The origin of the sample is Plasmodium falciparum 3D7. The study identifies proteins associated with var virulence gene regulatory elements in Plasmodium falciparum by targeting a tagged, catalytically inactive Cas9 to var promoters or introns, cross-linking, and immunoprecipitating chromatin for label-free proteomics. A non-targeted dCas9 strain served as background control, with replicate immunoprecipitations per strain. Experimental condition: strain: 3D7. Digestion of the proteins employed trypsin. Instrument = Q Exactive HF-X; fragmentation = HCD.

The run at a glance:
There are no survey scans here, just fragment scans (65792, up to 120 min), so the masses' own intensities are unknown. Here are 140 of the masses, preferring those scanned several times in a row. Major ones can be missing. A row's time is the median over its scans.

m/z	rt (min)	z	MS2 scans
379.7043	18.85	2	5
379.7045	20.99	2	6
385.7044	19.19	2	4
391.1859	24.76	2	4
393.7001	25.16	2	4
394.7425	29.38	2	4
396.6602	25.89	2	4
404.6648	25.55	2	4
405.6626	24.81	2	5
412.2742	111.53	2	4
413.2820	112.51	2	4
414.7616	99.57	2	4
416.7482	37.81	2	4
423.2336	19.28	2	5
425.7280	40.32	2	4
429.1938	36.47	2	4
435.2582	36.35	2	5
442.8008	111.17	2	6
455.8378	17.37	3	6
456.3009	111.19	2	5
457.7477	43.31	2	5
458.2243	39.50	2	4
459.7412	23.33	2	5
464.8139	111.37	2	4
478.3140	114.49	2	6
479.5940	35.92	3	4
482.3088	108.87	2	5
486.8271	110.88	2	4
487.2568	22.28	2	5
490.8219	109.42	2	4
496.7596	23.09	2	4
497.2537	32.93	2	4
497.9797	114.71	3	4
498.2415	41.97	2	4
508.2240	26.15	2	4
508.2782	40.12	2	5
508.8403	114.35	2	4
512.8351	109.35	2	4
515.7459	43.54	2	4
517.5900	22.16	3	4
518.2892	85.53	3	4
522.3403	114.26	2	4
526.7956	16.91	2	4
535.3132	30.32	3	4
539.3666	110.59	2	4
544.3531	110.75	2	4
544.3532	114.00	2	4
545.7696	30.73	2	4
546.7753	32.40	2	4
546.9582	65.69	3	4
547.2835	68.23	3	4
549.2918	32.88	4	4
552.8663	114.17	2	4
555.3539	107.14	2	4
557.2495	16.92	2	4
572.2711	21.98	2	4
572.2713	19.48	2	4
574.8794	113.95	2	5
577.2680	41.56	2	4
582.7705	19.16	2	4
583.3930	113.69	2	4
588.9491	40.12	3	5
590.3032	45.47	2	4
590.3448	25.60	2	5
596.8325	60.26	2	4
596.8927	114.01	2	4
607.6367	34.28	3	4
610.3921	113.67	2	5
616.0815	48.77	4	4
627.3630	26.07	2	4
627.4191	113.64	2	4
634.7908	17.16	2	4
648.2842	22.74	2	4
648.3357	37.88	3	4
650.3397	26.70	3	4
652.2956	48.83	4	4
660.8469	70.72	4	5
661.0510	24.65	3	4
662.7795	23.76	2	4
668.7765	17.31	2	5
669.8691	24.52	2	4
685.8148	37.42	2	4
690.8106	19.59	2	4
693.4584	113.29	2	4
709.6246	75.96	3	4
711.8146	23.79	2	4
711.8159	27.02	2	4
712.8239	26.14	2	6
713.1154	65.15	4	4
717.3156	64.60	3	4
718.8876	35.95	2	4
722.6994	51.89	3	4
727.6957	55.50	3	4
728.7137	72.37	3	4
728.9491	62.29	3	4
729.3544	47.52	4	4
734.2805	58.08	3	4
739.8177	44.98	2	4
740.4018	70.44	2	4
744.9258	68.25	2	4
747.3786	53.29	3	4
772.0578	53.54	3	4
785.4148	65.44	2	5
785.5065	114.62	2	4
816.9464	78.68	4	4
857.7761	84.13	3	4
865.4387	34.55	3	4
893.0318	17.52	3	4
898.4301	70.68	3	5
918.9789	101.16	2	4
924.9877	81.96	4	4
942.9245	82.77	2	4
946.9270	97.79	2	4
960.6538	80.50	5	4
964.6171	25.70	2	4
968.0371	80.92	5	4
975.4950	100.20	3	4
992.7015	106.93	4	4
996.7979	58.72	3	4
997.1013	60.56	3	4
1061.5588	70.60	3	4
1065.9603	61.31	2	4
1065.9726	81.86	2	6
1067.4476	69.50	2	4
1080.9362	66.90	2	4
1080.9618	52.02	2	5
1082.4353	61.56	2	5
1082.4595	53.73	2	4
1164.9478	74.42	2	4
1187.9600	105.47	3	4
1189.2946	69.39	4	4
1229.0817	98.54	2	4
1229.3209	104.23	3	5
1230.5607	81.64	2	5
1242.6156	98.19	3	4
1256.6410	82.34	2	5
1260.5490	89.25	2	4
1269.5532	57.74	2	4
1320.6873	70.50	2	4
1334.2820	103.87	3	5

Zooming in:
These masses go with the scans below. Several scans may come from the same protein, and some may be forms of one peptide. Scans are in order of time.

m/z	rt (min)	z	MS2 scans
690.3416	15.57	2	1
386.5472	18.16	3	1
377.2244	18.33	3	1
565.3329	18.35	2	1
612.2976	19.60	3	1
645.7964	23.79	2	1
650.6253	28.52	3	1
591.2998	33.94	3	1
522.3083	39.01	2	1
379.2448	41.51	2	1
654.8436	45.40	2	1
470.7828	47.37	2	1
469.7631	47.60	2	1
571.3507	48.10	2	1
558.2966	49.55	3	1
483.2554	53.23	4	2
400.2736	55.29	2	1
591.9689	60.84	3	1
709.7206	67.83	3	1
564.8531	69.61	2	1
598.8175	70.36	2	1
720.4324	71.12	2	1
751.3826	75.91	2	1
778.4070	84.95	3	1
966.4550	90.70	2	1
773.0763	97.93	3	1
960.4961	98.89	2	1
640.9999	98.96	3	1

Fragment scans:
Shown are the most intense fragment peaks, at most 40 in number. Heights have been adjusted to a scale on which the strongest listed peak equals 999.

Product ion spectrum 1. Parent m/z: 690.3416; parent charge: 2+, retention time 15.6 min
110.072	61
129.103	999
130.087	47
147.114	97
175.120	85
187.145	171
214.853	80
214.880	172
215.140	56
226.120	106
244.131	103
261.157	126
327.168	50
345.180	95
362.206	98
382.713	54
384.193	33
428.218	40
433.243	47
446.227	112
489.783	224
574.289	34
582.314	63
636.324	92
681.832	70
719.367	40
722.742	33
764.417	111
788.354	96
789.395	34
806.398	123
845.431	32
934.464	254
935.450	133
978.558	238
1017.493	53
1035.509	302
Peak annotations:
147.114,y1
261.157,y2
362.206,y3
433.243,y4
719.367,y7
806.398,y8
934.464,y10
1035.509,y11
582.314,y12 2+
345.180,b3
446.227,b4
574.289,b6
129.103,y1-H2O
130.087,y1-NH3
244.131,y2-NH3
1017.493,y11-H2O
327.168,b3-H2O
428.218,b4-H2O
681.832,prec-NH3 2+
Top candidate: TDKTGASTNAATNK
Probability: 0.99
Source protein: Knob-associated histidine-rich protein (PF3D7_0202000, Q9TY99)

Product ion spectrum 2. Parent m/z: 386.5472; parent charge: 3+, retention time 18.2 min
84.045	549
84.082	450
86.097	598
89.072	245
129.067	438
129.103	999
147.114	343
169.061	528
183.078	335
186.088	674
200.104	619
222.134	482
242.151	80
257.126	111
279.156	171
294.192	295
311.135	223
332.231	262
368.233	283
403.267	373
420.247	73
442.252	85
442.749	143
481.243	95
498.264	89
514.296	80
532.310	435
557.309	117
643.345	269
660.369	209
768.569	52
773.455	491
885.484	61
Peak annotations:
147.114,y1
332.231,y3
403.267,y4
532.310,y5
660.369,y6
773.455,y7
186.088,b2
257.126,b3
498.264,b5
129.103,y1-H2O
514.296,y5-H2O
643.345,y6-NH3
442.252,y8-H2O 2+
442.749,y8-NH3 2+
169.061,b2-NH3
481.243,b5-NH3
129.067,internal AG
200.104,internal QA
242.151,internal QL
84.045,imm E-H2O
84.082,imm K-NH3
86.097,imm L/I
Top candidate: GQAQLQEAGKK
Probability: 0.99
Source protein: Knob-associated histidine-rich protein (PF3D7_0202000, Q9TY99)

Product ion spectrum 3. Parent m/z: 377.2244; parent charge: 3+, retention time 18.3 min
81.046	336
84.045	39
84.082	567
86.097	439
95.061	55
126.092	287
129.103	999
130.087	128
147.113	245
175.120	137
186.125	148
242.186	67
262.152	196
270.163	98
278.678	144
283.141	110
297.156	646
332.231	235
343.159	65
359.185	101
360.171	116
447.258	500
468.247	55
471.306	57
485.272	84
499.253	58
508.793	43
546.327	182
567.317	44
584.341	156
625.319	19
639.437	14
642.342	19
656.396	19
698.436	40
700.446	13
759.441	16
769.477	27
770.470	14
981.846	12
Peak annotations:
147.113,y1
332.231,y3
447.258,y4
546.327,y5
759.441,y7
508.793,y9 2+
242.186,b2
485.272,b4
584.341,b5
129.103,y1-H2O
130.087,y1-NH3
468.247,b4-NH3
567.317,b5-NH3
84.045,imm E-H2O
84.082,imm K-NH3
86.097,imm L/I
Top candidate: LKENVVDGKK
Probability: 0.99
Source protein: Knob-associated histidine-rich protein (PF3D7_0202000, Q9TY99)

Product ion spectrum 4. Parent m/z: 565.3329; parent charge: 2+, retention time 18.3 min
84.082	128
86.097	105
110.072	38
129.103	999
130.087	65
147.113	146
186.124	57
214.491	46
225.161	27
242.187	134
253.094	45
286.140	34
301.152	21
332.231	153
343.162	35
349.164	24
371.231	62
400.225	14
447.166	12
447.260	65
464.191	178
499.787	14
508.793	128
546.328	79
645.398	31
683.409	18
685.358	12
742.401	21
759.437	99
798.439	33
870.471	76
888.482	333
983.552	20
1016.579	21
The same neutral mass as scan 3, in a different charge state and at about the same time. The peaks in common include that scan's b2, y1, y3, y4, y5, y7 and y9 2+.
Peak annotations:
147.113,y1
332.231,y3
447.260,y4
546.328,y5
645.398,y6
759.437,y7
888.482,y8
1016.579,y9
508.793,y9 2+
242.187,b2
371.231,b3
683.409,b6
798.439,b7
983.552,b9
129.103,y1-H2O
130.087,y1-NH3
870.471,y8-H2O
499.787,y9-H2O 2+
225.161,b2-NH3
186.124,internal GK
301.152,internal DGK
343.162,internal ENV
84.082,imm K-NH3
86.097,imm L/I
Top candidate: LKENVVDGKK
Probability: 0.99
Source protein: Knob-associated histidine-rich protein (PF3D7_0202000, Q9TY99)

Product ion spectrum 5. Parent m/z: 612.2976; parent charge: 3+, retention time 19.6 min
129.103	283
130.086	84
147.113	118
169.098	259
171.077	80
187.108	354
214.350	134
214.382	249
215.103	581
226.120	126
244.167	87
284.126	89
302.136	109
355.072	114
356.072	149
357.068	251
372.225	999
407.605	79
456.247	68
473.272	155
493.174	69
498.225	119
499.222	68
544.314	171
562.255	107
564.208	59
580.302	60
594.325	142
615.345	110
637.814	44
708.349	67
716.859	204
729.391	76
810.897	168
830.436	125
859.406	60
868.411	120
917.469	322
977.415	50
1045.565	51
Peak annotations:
147.113,y1
372.225,y4
473.272,y5
544.314,y6
615.345,y7
729.391,y8
830.436,y9
917.469,y10
1045.565,y11
580.302,y12 2+
716.859,y15 2+
810.897,y17 2+
868.411,y18 2+
215.103,b2
302.136,b3
129.103,y1-H2O
130.086,y1-NH3
456.247,y5-NH3
708.349,y15-NH3 2+
859.406,y18-H2O 2+
284.126,b3-H2O
187.108,a2
226.120,internal PGA
Top candidate: VDSTSADNKSTNAATPGAK
Probability: 0.99
Source protein: Knob-associated histidine-rich protein (PF3D7_0202000, Q9TY99)

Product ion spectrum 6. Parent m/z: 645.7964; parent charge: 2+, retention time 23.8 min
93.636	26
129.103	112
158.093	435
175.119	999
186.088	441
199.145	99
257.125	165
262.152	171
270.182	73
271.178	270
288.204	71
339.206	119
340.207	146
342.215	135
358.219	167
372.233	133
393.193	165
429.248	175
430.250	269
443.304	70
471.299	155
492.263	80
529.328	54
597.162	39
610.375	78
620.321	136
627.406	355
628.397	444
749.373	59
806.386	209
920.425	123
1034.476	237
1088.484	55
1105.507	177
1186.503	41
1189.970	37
Peak annotations:
175.119,y1
262.152,y2
393.193,y3
492.263,y4
620.321,y5
806.386,y7
920.425,y8
1034.476,y9
1105.507,y10
186.088,b2
257.125,b3
1088.484,y10-NH3
158.093,a2
Top candidate: NAANNGEQVMSR
Probability: 0.99
Source protein: Knob-associated histidine-rich protein (PF3D7_0202000, Q9TY99)

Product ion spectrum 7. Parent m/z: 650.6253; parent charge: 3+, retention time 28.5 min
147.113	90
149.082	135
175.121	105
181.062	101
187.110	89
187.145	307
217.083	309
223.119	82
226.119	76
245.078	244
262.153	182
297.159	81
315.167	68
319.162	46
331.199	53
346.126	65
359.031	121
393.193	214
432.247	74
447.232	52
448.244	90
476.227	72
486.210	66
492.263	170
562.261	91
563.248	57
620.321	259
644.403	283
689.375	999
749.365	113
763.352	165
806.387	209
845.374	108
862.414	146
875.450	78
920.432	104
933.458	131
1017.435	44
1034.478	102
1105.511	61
Compared with scan 6, the neutral mass is about 659.28 Da heavier. Recurring here: that scan's y2, y3, y4, y5, y7, y8, y9 and y10. Shifted by that mass: that scan's b2 to 845.374 (b8 here).
Peak annotations:
175.121,y1
262.153,y2
393.193,y3
492.263,y4
620.321,y5
749.365,y6
806.387,y7
920.432,y8
1034.478,y9
1105.511,y10
245.078,b2
346.126,b3
845.374,b8
217.083,a2
315.167,internal ADK
Top candidate: DETADKNAANNGEQVMSR
Probability: 0.99
Source protein: Knob-associated histidine-rich protein (PF3D7_0202000, Q9TY99)

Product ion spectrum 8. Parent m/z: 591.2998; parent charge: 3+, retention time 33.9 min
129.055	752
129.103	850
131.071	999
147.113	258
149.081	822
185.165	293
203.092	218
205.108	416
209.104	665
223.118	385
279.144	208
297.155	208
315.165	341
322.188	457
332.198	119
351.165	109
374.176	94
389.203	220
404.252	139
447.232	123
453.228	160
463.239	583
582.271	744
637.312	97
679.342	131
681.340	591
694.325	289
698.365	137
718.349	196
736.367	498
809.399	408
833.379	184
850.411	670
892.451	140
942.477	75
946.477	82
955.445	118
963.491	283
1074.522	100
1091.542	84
Peak annotations:
147.113,y1
404.252,y3
679.342,y6
736.367,y7
850.411,y8
963.491,y9
209.104,b2
322.188,b3
453.228,b4
582.271,b5
681.340,b6
809.399,b7
129.103,y1-H2O
833.379,y8-NH3
946.477,y9-NH3
1074.522,y10-NH3
374.176,internal IME
Top candidate: AHIMEVQINGGSMKEK
Probability: 0.99
Source protein: 60S ribosomal protein L3 (PF3D7_1027800, Q8IJC6)

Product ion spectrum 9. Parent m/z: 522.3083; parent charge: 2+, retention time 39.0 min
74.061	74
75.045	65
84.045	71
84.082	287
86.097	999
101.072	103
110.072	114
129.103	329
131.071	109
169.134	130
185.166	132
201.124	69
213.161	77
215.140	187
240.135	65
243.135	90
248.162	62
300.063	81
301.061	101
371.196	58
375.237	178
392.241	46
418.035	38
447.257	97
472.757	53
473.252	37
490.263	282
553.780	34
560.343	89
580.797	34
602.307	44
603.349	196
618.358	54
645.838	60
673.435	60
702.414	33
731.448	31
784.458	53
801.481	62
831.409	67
Peak annotations:
248.162,y2
447.257,y4
560.343,y5
801.481,y7
243.135,b2
371.196,b3
129.103,y1-H2O
784.458,y7-NH3
392.241,y7-H2O 2+
215.140,a2
74.061,imm T
84.045,imm E-H2O
84.082,imm K-NH3
86.097,imm L/I
101.072,imm Q
Top candidate: LEQLLAQTK
Probability: 0.99
Source protein: Chromatin remodeling protein (PF3D7_1104200, Q8IIW0)

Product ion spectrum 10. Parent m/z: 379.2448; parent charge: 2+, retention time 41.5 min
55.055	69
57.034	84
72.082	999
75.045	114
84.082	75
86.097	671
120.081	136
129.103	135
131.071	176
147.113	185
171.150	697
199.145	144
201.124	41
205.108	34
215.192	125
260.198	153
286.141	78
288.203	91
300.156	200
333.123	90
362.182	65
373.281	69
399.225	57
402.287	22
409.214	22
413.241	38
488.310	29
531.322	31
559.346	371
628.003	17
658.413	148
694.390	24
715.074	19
Peak annotations:
147.113,y1
260.198,y2
373.281,y3
488.310,y4
559.346,y5
658.413,y6
199.145,b2
129.103,y1-H2O
171.150,a2
286.141,internal VAD
300.156,internal ADI
399.225,internal VADI
413.241,internal ADIL
72.082,imm V
84.082,imm K-NH3
86.097,imm L/I
Top candidate: VVADILK
Probability: 0.99
Source protein: T-complex protein 1 subunit epsilon (PF3D7_0320300, O97282)

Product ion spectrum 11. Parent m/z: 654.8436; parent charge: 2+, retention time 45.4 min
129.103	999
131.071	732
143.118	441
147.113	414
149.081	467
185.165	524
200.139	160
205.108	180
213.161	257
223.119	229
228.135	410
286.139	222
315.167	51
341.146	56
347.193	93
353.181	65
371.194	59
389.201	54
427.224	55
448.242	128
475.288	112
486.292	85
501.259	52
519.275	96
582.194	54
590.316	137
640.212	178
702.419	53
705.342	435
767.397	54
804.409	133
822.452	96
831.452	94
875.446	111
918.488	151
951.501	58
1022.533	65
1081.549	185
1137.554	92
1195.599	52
Peak annotations:
147.113,y1
475.288,y4
702.419,y6
831.452,y7
918.488,y8
1081.549,y9
1195.599,y10
228.135,b2
129.103,y1-H2O
200.139,a2
Top candidate: INYSENINITK
Probability: 0.99
Source protein: Phosphoinositide phosphatase SAC1 (PF3D7_1354200, Q8IDF9)

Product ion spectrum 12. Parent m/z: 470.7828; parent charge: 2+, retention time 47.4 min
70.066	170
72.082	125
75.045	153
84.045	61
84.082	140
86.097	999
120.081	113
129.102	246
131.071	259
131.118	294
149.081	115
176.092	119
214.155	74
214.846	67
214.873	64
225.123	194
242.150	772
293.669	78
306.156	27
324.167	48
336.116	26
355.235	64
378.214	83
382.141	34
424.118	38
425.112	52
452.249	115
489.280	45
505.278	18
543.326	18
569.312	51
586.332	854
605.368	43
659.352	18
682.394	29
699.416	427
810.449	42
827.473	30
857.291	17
Peak annotations:
489.280,y4
586.332,y5
293.669,y5 2+
699.416,y6
827.473,y7
242.150,b2
355.235,b3
569.312,y5-NH3
682.394,y6-NH3
810.449,y7-NH3
225.123,b2-NH3
214.155,a2
70.066,imm P
84.045,imm Q-NH3
86.097,imm L/I
Top candidate: LQLPSNLR
Probability: 0.95
Source protein: Chromatin remodeling protein (PF3D7_1104200, Q8IIW0)

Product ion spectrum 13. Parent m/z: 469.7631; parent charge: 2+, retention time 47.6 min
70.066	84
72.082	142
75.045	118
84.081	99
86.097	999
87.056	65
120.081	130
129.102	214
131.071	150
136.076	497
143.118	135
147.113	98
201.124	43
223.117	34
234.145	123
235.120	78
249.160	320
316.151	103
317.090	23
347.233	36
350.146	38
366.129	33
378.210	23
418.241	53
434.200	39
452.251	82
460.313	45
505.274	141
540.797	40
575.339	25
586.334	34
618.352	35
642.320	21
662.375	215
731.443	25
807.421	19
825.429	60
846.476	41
Peak annotations:
147.113,y1
234.145,y2
347.233,y3
460.313,y4
575.339,y5
662.375,y6
825.429,y7
129.102,y1-H2O
807.421,y7-H2O
249.160,a2
201.124,internal LS
316.151,internal SDI
366.129,internal YSD
84.081,imm K-NH3
86.097,imm L/I
136.076,imm Y
Top candidate: LYSDILSK
Probability: 0.99
Source protein: Chromatin remodeling protein (PF3D7_1104200, Q8IIW0)

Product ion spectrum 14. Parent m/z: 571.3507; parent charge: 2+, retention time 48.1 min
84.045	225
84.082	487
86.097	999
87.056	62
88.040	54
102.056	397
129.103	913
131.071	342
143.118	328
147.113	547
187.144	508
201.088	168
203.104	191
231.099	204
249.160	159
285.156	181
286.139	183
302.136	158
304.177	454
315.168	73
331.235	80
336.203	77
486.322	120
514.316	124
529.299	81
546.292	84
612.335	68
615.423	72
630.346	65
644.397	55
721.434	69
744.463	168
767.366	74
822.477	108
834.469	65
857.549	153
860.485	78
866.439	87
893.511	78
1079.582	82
Peak annotations:
147.113,y1
615.423,y5
744.463,y6
857.549,y7
285.156,b3
129.103,y1-H2O
84.045,imm E-H2O
84.082,imm K-NH3
86.097,imm L/I
87.056,imm N
102.056,imm E
Top candidate: GNILEIINKK
Probability: 0.90
Source protein: ABC transporter E family member 1, putative (PF3D7_1368200, Q8I6Z4)

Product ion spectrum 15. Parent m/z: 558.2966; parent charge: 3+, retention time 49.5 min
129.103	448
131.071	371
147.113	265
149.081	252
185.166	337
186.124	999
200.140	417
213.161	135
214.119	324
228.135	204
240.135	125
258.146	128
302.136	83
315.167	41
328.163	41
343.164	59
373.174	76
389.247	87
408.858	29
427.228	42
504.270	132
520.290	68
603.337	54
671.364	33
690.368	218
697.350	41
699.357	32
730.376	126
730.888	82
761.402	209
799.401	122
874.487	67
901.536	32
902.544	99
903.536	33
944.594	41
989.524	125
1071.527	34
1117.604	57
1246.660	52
Peak annotations:
147.113,y1
389.247,y3
504.270,y4
603.337,y5
690.368,y6
761.402,y7
874.487,y8
989.524,y9
1117.604,y10
1246.660,y11
730.376,y13 2+
214.119,b2
328.163,b3
427.228,b4
799.401,b7
699.357,b13 2+
129.103,y1-H2O
258.146,y2-H2O
186.124,a2
302.136,internal SVD
343.164,internal NVE
373.174,internal EKD
Top candidate: NVNVEKDIASVDIEK
Probability: 0.99
Source protein: Chromatin remodeling protein (PF3D7_1104200, Q8IIW0)

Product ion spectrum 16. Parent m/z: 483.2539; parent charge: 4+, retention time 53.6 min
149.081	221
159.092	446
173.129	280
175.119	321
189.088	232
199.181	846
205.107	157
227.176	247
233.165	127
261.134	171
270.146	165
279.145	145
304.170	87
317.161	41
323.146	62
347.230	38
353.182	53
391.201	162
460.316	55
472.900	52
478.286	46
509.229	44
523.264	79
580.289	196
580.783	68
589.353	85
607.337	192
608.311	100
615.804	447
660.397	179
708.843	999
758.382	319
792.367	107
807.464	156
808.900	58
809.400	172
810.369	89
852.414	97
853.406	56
Peak annotations:
175.119,y1
478.286,y3
607.337,y4
304.170,y4 2+
809.400,y6
523.264,y8 2+
580.289,y9 2+
615.804,y10 2+
708.843,y11 2+
472.900,y11 3+
758.382,y12 2+
808.900,y13 2+
852.414,y14 2+
227.176,b2
792.367,y6-NH3
199.181,a2
189.088,internal ST
323.146,internal ANH
509.229,internal WANH
159.092,imm W
Top candidate: ILSTVWANHVSDEFRR
Probability: 0.99
Source protein: 60S ribosomal protein L3 (PF3D7_1027800, Q8IJC6)
Probable second peptide in the scan: GTFAEILSK, charge 2, m/z 483.27; its peaks: y3 347.230, y4 460.316, y6 660.397, y7 807.464

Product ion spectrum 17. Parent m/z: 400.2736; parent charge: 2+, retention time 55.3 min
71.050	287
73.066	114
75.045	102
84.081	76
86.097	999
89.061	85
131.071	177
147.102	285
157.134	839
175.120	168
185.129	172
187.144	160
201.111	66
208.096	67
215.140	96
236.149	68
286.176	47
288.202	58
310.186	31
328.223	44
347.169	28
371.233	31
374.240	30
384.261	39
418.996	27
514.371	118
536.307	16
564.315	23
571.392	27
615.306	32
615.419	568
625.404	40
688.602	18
Peak annotations:
175.120,y1
288.202,y2
514.371,y4
615.419,y5
185.129,b2
286.176,b3
384.261,y3-NH3
157.134,a2
187.144,internal IT-CO
215.140,internal IT
328.223,internal ITI
86.097,imm L/I
Top candidate: AITILLR
Probability: 0.85
Source protein: T-complex protein 1 subunit epsilon (PF3D7_0320300, O97282)

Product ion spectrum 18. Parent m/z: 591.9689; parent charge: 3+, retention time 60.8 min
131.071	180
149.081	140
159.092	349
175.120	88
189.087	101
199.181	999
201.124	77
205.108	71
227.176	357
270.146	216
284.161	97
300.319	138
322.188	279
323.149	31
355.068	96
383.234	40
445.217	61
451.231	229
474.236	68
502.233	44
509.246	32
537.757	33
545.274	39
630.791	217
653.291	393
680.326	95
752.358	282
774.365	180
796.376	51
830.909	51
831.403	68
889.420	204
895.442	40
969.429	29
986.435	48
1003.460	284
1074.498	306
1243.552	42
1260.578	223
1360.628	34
Against scan 16, this peptide measures about 156.10 Da lighter. The peaks in common include that scan's b2 and y1. Moved by the same mass, divided by the ion's charge: scan 16's y3 to 322.188 (y2 here), y4 to 451.231 (y3 here), y6 to 653.291 (y5 here), y8 2+ to 445.217 (y7 2+ here), y9 2+ to 502.233 (y8 2+ here).
Peak annotations:
175.120,y1
322.188,y2
451.231,y3
653.291,y5
752.358,y6
889.420,y7
445.217,y7 2+
1003.460,y8
502.233,y8 2+
1074.498,y9
537.757,y9 2+
1260.578,y10
630.791,y10 2+
680.326,y11 2+
774.365,y13 2+
830.909,y14 2+
227.176,b2
986.435,y8-NH3
1243.552,y10-NH3
199.181,a2
189.087,internal ST
201.124,internal LS
323.149,internal ANH
474.236,internal STVW
159.092,imm W
831.403,y14 2+ iso1
Top candidate: ILSTVWANHVSDEFR
Probability: 0.99
Source protein: 60S ribosomal protein L3 (PF3D7_1027800, Q8IJC6)

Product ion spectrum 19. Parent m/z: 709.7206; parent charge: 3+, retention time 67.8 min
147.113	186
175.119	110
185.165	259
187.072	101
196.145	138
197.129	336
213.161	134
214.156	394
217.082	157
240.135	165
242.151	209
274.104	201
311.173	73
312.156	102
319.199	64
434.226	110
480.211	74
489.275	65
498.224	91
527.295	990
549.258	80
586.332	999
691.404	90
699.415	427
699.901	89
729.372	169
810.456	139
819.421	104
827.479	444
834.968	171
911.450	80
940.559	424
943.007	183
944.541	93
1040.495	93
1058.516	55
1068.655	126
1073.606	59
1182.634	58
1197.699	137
Peak annotations:
175.119,y1
489.275,y4
586.332,y5
699.415,y6
827.479,y7
940.559,y8
1068.655,y9
1197.699,y10
834.968,y15 2+
943.007,y17 2+
242.151,b2
810.456,y7-NH3
311.173,b3-H2O
312.156,b3-NH3
498.224,b5-NH3
911.450,b9-H2O
1040.495,b10-H2O
214.156,a2
187.072,internal EG
217.082,internal SE
274.104,internal SEG
Top candidate: QLSEGVDSIEKLQLPSNLR isolated at M+1
Probability: 0.99
Source protein: Chromatin remodeling protein (PF3D7_1104200, Q8IIW0)

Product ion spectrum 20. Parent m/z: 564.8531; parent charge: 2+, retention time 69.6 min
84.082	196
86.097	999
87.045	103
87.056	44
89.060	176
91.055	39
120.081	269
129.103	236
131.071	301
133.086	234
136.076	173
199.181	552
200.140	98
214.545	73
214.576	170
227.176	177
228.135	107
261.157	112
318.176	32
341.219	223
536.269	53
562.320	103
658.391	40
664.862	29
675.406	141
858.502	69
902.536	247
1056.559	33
Peak annotations:
261.157,y2
562.320,y5
675.406,y6
902.536,y8
227.176,b2
341.219,b3
129.103,y1-H2O
199.181,a2
200.140,internal IN-CO
228.135,internal IN
84.082,imm K-NH3
86.097,imm L/I
87.056,imm N
Top candidate: LINILSTLNK
Probability: 0.99
Source protein: U2 snRNP-associated SURP motif-containing protein, putative (PF3D7_1402700, A0A144A0W9)

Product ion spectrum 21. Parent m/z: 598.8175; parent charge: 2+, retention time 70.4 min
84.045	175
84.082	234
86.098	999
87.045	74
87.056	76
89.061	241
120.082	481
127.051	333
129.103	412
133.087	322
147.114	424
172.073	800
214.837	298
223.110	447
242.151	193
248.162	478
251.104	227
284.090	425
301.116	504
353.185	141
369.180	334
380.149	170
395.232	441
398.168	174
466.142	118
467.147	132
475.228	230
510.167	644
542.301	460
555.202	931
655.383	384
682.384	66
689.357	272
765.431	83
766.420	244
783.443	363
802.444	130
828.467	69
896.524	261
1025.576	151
Peak annotations:
147.114,y1
248.162,y2
395.232,y3
542.301,y4
655.383,y5
783.443,y6
896.524,y7
1025.576,y8
172.073,b2
301.116,b3
129.103,y1-H2O
765.431,y6-H2O
766.420,y6-NH3
284.090,b3-NH3
242.151,internal LQ
84.045,imm E-H2O
84.082,imm K-NH3
86.098,imm L/I
87.056,imm N
120.082,imm F
Top candidate: GNELQIFFTK
Probability: 0.99
Source protein: ABC transporter E family member 1, putative (PF3D7_1368200, Q8I6Z4)

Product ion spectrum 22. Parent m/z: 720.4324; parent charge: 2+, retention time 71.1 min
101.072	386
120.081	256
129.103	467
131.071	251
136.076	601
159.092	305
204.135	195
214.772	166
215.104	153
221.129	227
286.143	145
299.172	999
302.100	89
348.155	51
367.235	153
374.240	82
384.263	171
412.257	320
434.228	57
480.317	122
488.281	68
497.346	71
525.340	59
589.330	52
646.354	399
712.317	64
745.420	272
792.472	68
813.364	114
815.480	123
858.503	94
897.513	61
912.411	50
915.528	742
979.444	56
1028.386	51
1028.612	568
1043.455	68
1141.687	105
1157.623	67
Peak annotations:
204.135,y2
374.240,y4
488.281,y5
589.330,y6
646.354,y7
745.420,y8
858.503,y9
915.528,y10
1028.612,y11
1141.687,y12
299.172,b3
412.257,b4
525.340,b5
129.103,y1-H2O
897.513,y10-H2O
384.263,a4
497.346,a5
101.072,imm Q
Top candidate: LGQILGLVGTNGIGK
Probability: 0.99
Source protein: ABC transporter E family member 1, putative (PF3D7_1368200, Q8I6Z4)

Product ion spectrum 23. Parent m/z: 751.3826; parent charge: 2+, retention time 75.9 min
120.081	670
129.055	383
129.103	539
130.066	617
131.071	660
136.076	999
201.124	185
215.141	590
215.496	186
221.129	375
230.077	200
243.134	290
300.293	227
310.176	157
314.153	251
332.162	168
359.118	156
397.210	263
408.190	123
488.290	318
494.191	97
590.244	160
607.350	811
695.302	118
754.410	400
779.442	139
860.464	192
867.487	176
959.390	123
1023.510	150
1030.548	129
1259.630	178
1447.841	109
Peak annotations:
310.176,y2
397.210,y3
607.350,y5
754.410,y6
867.487,y7
1030.548,y8
1259.630,y10
243.134,b2
129.103,y1-H2O
215.141,a2
201.124,internal IS
230.077,internal DN
359.118,internal EDN
120.081,imm F
136.076,imm Y
Top candidate: IEDNYLFPISYK
Probability: 0.99
Source protein: HECT-type E3 ubiquitin transferase (PF3D7_0704600, C0H4K6)

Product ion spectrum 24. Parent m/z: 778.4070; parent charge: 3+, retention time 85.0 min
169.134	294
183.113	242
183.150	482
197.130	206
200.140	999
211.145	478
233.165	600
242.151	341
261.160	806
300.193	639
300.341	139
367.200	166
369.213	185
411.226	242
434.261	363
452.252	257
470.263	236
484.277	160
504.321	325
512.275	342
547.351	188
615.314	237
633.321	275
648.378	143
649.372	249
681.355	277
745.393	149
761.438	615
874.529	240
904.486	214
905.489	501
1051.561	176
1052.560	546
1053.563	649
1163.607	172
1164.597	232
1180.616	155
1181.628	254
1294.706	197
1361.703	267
Peak annotations:
434.261,y4
547.351,y5
761.438,y7
874.529,y8
1361.703,y12
681.355,y12 2+
1053.563,y19 2+
1051.561,b10-H2O
1052.560,b10-NH3
200.140,a2
300.193,internal VIS
484.277,internal PVSTV
Top candidate: NLPVSTVFNPNEM[Oxidation]IDVISVTK
Probability: 0.90
Source protein: 60S ribosomal protein L3 (PF3D7_1027800, Q8IJC6)

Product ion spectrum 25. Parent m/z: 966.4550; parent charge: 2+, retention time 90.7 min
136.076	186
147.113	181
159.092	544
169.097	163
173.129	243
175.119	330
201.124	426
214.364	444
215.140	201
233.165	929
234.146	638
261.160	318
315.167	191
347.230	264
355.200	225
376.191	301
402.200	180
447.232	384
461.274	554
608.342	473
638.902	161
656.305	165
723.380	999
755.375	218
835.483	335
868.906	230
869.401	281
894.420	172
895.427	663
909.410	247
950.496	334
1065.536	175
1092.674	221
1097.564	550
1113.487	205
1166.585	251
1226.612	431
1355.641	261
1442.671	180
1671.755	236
Peak annotations:
147.113,y1
234.146,y2
347.230,y3
461.274,y4
608.342,y5
950.496,y8
1097.564,y9
1226.612,y10
1355.641,y11
1442.671,y12
1671.755,y14
261.160,b2
376.191,b3
233.165,a2
173.129,internal IS-CO
201.124,internal IS
315.167,internal NIS
Top candidate: IFDNSEEFDNLFNISK
Probability: 0.99
Source protein: Chromatin remodeling protein (PF3D7_1104200, Q8IIW0)

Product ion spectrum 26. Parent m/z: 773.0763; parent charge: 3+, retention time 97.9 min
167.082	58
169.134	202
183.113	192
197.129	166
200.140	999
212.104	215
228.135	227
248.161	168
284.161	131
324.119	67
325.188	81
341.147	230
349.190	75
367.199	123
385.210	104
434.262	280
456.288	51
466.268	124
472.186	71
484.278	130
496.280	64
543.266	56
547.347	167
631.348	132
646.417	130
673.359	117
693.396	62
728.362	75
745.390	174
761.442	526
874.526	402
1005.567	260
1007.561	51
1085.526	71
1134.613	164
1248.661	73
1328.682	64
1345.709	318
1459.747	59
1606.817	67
Relative to scan 24, the neutral mass is about 15.99 Da lighter. The peaks in common include that scan's y4, y5, y7 and y8. Moved by the same mass, divided by the ion's charge: that scan's y12 to 1345.709, y12 2+ to 673.359.
Peak annotations:
248.161,y2
434.262,y4
547.347,y5
646.417,y6
761.442,y7
874.526,y8
1005.567,y9
1134.613,y10
1248.661,y11
1345.709,y12
673.359,y12 2+
1459.747,y13
1606.817,y14
228.135,b2
325.188,b3
1328.682,y12-NH3
693.396,b7-H2O
200.140,a2
169.134,internal PV-CO
197.129,internal PV
212.104,internal NP
284.161,internal PVS
341.147,internal PNE
385.210,internal PVST
472.186,internal PNEM
484.278,internal PVSTV
631.348,internal PVSTVF
Top candidate: NLPVSTVFNPNEMIDVISVTK
Probability: 0.99
Source protein: 60S ribosomal protein L3 (PF3D7_1027800, Q8IJC6)

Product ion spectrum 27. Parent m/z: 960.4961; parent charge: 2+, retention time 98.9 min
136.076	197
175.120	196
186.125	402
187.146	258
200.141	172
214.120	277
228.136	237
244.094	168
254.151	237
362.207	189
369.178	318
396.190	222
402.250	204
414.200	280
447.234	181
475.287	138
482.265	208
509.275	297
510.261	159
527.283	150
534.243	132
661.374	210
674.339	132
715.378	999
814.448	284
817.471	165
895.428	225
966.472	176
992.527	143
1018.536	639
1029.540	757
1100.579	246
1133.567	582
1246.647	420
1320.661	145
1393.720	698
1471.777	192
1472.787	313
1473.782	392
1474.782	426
Peak annotations:
175.120,y1
402.250,y3
715.378,y6
814.448,y7
1018.536,y9
1133.567,y10
1246.647,y11
1393.720,y12
414.200,b4
527.283,b5
396.190,b4-H2O
509.275,b5-H2O
510.261,b5-NH3
200.141,internal IN-CO
228.136,internal IN
Top candidate: EGINIFLDGFVPTDNLR
Probability: 0.99
Source protein: ABC transporter E family member 1, putative (PF3D7_1368200, Q8I6Z4)

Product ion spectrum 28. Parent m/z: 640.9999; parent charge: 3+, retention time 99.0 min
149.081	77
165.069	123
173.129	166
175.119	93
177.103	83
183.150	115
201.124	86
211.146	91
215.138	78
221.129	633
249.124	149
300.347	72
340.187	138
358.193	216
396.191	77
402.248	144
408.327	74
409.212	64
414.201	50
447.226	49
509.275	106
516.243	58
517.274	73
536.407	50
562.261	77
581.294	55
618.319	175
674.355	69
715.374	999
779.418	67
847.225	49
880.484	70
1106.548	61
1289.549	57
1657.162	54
Peak annotations:
175.119,y1
402.248,y3
517.274,y4
618.319,y5
715.374,y6
358.193,y6 2+
414.201,b4
674.355,b6
1106.548,b10
396.191,b4-H2O
509.275,b5-H2O
Top candidate: EGINIFLDGFVPTDNLR isolated at M+1
Probability: 0.99
Source protein: ABC transporter E family member 1, putative (PF3D7_1368200, Q8I6Z4)

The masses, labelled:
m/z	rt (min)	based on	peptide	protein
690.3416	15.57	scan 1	TDKTGASTNAATNK	Knob-associated histidine-rich protein (Q9TY99)
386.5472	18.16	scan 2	GQAQLQEAGKK	Knob-associated histidine-rich protein (Q9TY99)
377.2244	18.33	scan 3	LKENVVDGKK	Knob-associated histidine-rich protein (Q9TY99)
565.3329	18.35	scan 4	LKENVVDGKK	Knob-associated histidine-rich protein (Q9TY99)
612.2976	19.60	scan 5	VDSTSADNKSTNAATPGAK	Knob-associated histidine-rich protein (Q9TY99)
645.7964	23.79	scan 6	NAANNGEQVMSR	Knob-associated histidine-rich protein (Q9TY99)
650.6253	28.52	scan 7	DETADKNAANNGEQVMSR	Knob-associated histidine-rich protein (Q9TY99)
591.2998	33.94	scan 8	AHIMEVQINGGSMKEK	60S ribosomal protein L3 (Q8IJC6)
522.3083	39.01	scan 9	LEQLLAQTK	Chromatin remodeling protein (Q8IIW0)
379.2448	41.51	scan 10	VVADILK	T-complex protein 1 subunit epsilon (O97282)
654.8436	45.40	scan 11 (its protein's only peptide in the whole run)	INYSENINITK	Phosphoinositide phosphatase SAC1 (Q8IDF9) (rests on one peptide)
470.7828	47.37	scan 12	LQLPSNLR	Chromatin remodeling protein (Q8IIW0)
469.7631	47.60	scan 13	LYSDILSK	Chromatin remodeling protein (Q8IIW0)
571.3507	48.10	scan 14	GNILEIINKK	ABC transporter E family member 1, putative (Q8I6Z4)
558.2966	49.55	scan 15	NVNVEKDIASVDIEK	Chromatin remodeling protein (Q8IIW0)
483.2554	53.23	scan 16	ILSTVWANHVSDEFRR	60S ribosomal protein L3 (Q8IJC6)
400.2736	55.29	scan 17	AITILLR	T-complex protein 1 subunit epsilon (O97282)
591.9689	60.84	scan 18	ILSTVWANHVSDEFR	60S ribosomal protein L3 (Q8IJC6)
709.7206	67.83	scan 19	QLSEGVDSIEKLQLPSNLR isolated at M+1	Chromatin remodeling protein (Q8IIW0)
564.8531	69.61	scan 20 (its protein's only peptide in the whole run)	LINILSTLNK	U2 snRNP-associated SURP motif-containing protein, putative (A0A144A0W9) (rests on one peptide)
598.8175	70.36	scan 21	GNELQIFFTK	ABC transporter E family member 1, putative (Q8I6Z4)
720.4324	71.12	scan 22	LGQILGLVGTNGIGK	ABC transporter E family member 1, putative (Q8I6Z4)
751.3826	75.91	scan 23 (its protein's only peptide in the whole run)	IEDNYLFPISYK	HECT-type E3 ubiquitin transferase (C0H4K6) (rests on one peptide)
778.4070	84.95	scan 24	NLPVSTVFNPNEM[Oxidation]IDVISVTK	60S ribosomal protein L3 (Q8IJC6)
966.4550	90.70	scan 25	IFDNSEEFDNLFNISK	Chromatin remodeling protein (Q8IIW0)
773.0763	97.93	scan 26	NLPVSTVFNPNEMIDVISVTK	60S ribosomal protein L3 (Q8IJC6)
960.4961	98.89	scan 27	EGINIFLDGFVPTDNLR	ABC transporter E family member 1, putative (Q8I6Z4)
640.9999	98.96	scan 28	EGINIFLDGFVPTDNLR isolated at M+1	ABC transporter E family member 1, putative (Q8I6Z4)

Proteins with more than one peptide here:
- Scans 1, 2, 3, 4, 5, 6 and 7: 6 peptides of Knob-associated histidine-rich protein (PF3D7_0202000, Q9TY99). These scans cover residues 165-174, 492-510, 518-531 and 618-646 of its 654 residues.
- Scans 8, 16, 18, 24 and 26: 4 peptides of 60S ribosomal protein L3 (PF3D7_1027800, Q8IJC6). These scans cover residues 101-116, 173-188 and 199-219 of its 386 residues.
- Scans 9, 12, 13, 15, 19 and 25: 6 peptides of Chromatin remodeling protein (PF3D7_1104200, Q8IIW0). These scans cover residues 255-263, 499-514, 568-575, 1181-1195 and 1297-1315 of its 1426 residues.
- Scans 10 and 17: 2 peptides of T-complex protein 1 subunit epsilon (PF3D7_0320300, O97282). These scans cover residues 38-44 and 377-383 of its 535 residues.
- Scans 14, 21, 22, 27 and 28: 4 peptides of ABC transporter E family member 1, putative (PF3D7_1368200, Q8I6Z4). These scans cover residues 116-130, 163-172, 196-205 and 322-338 of its 619 residues.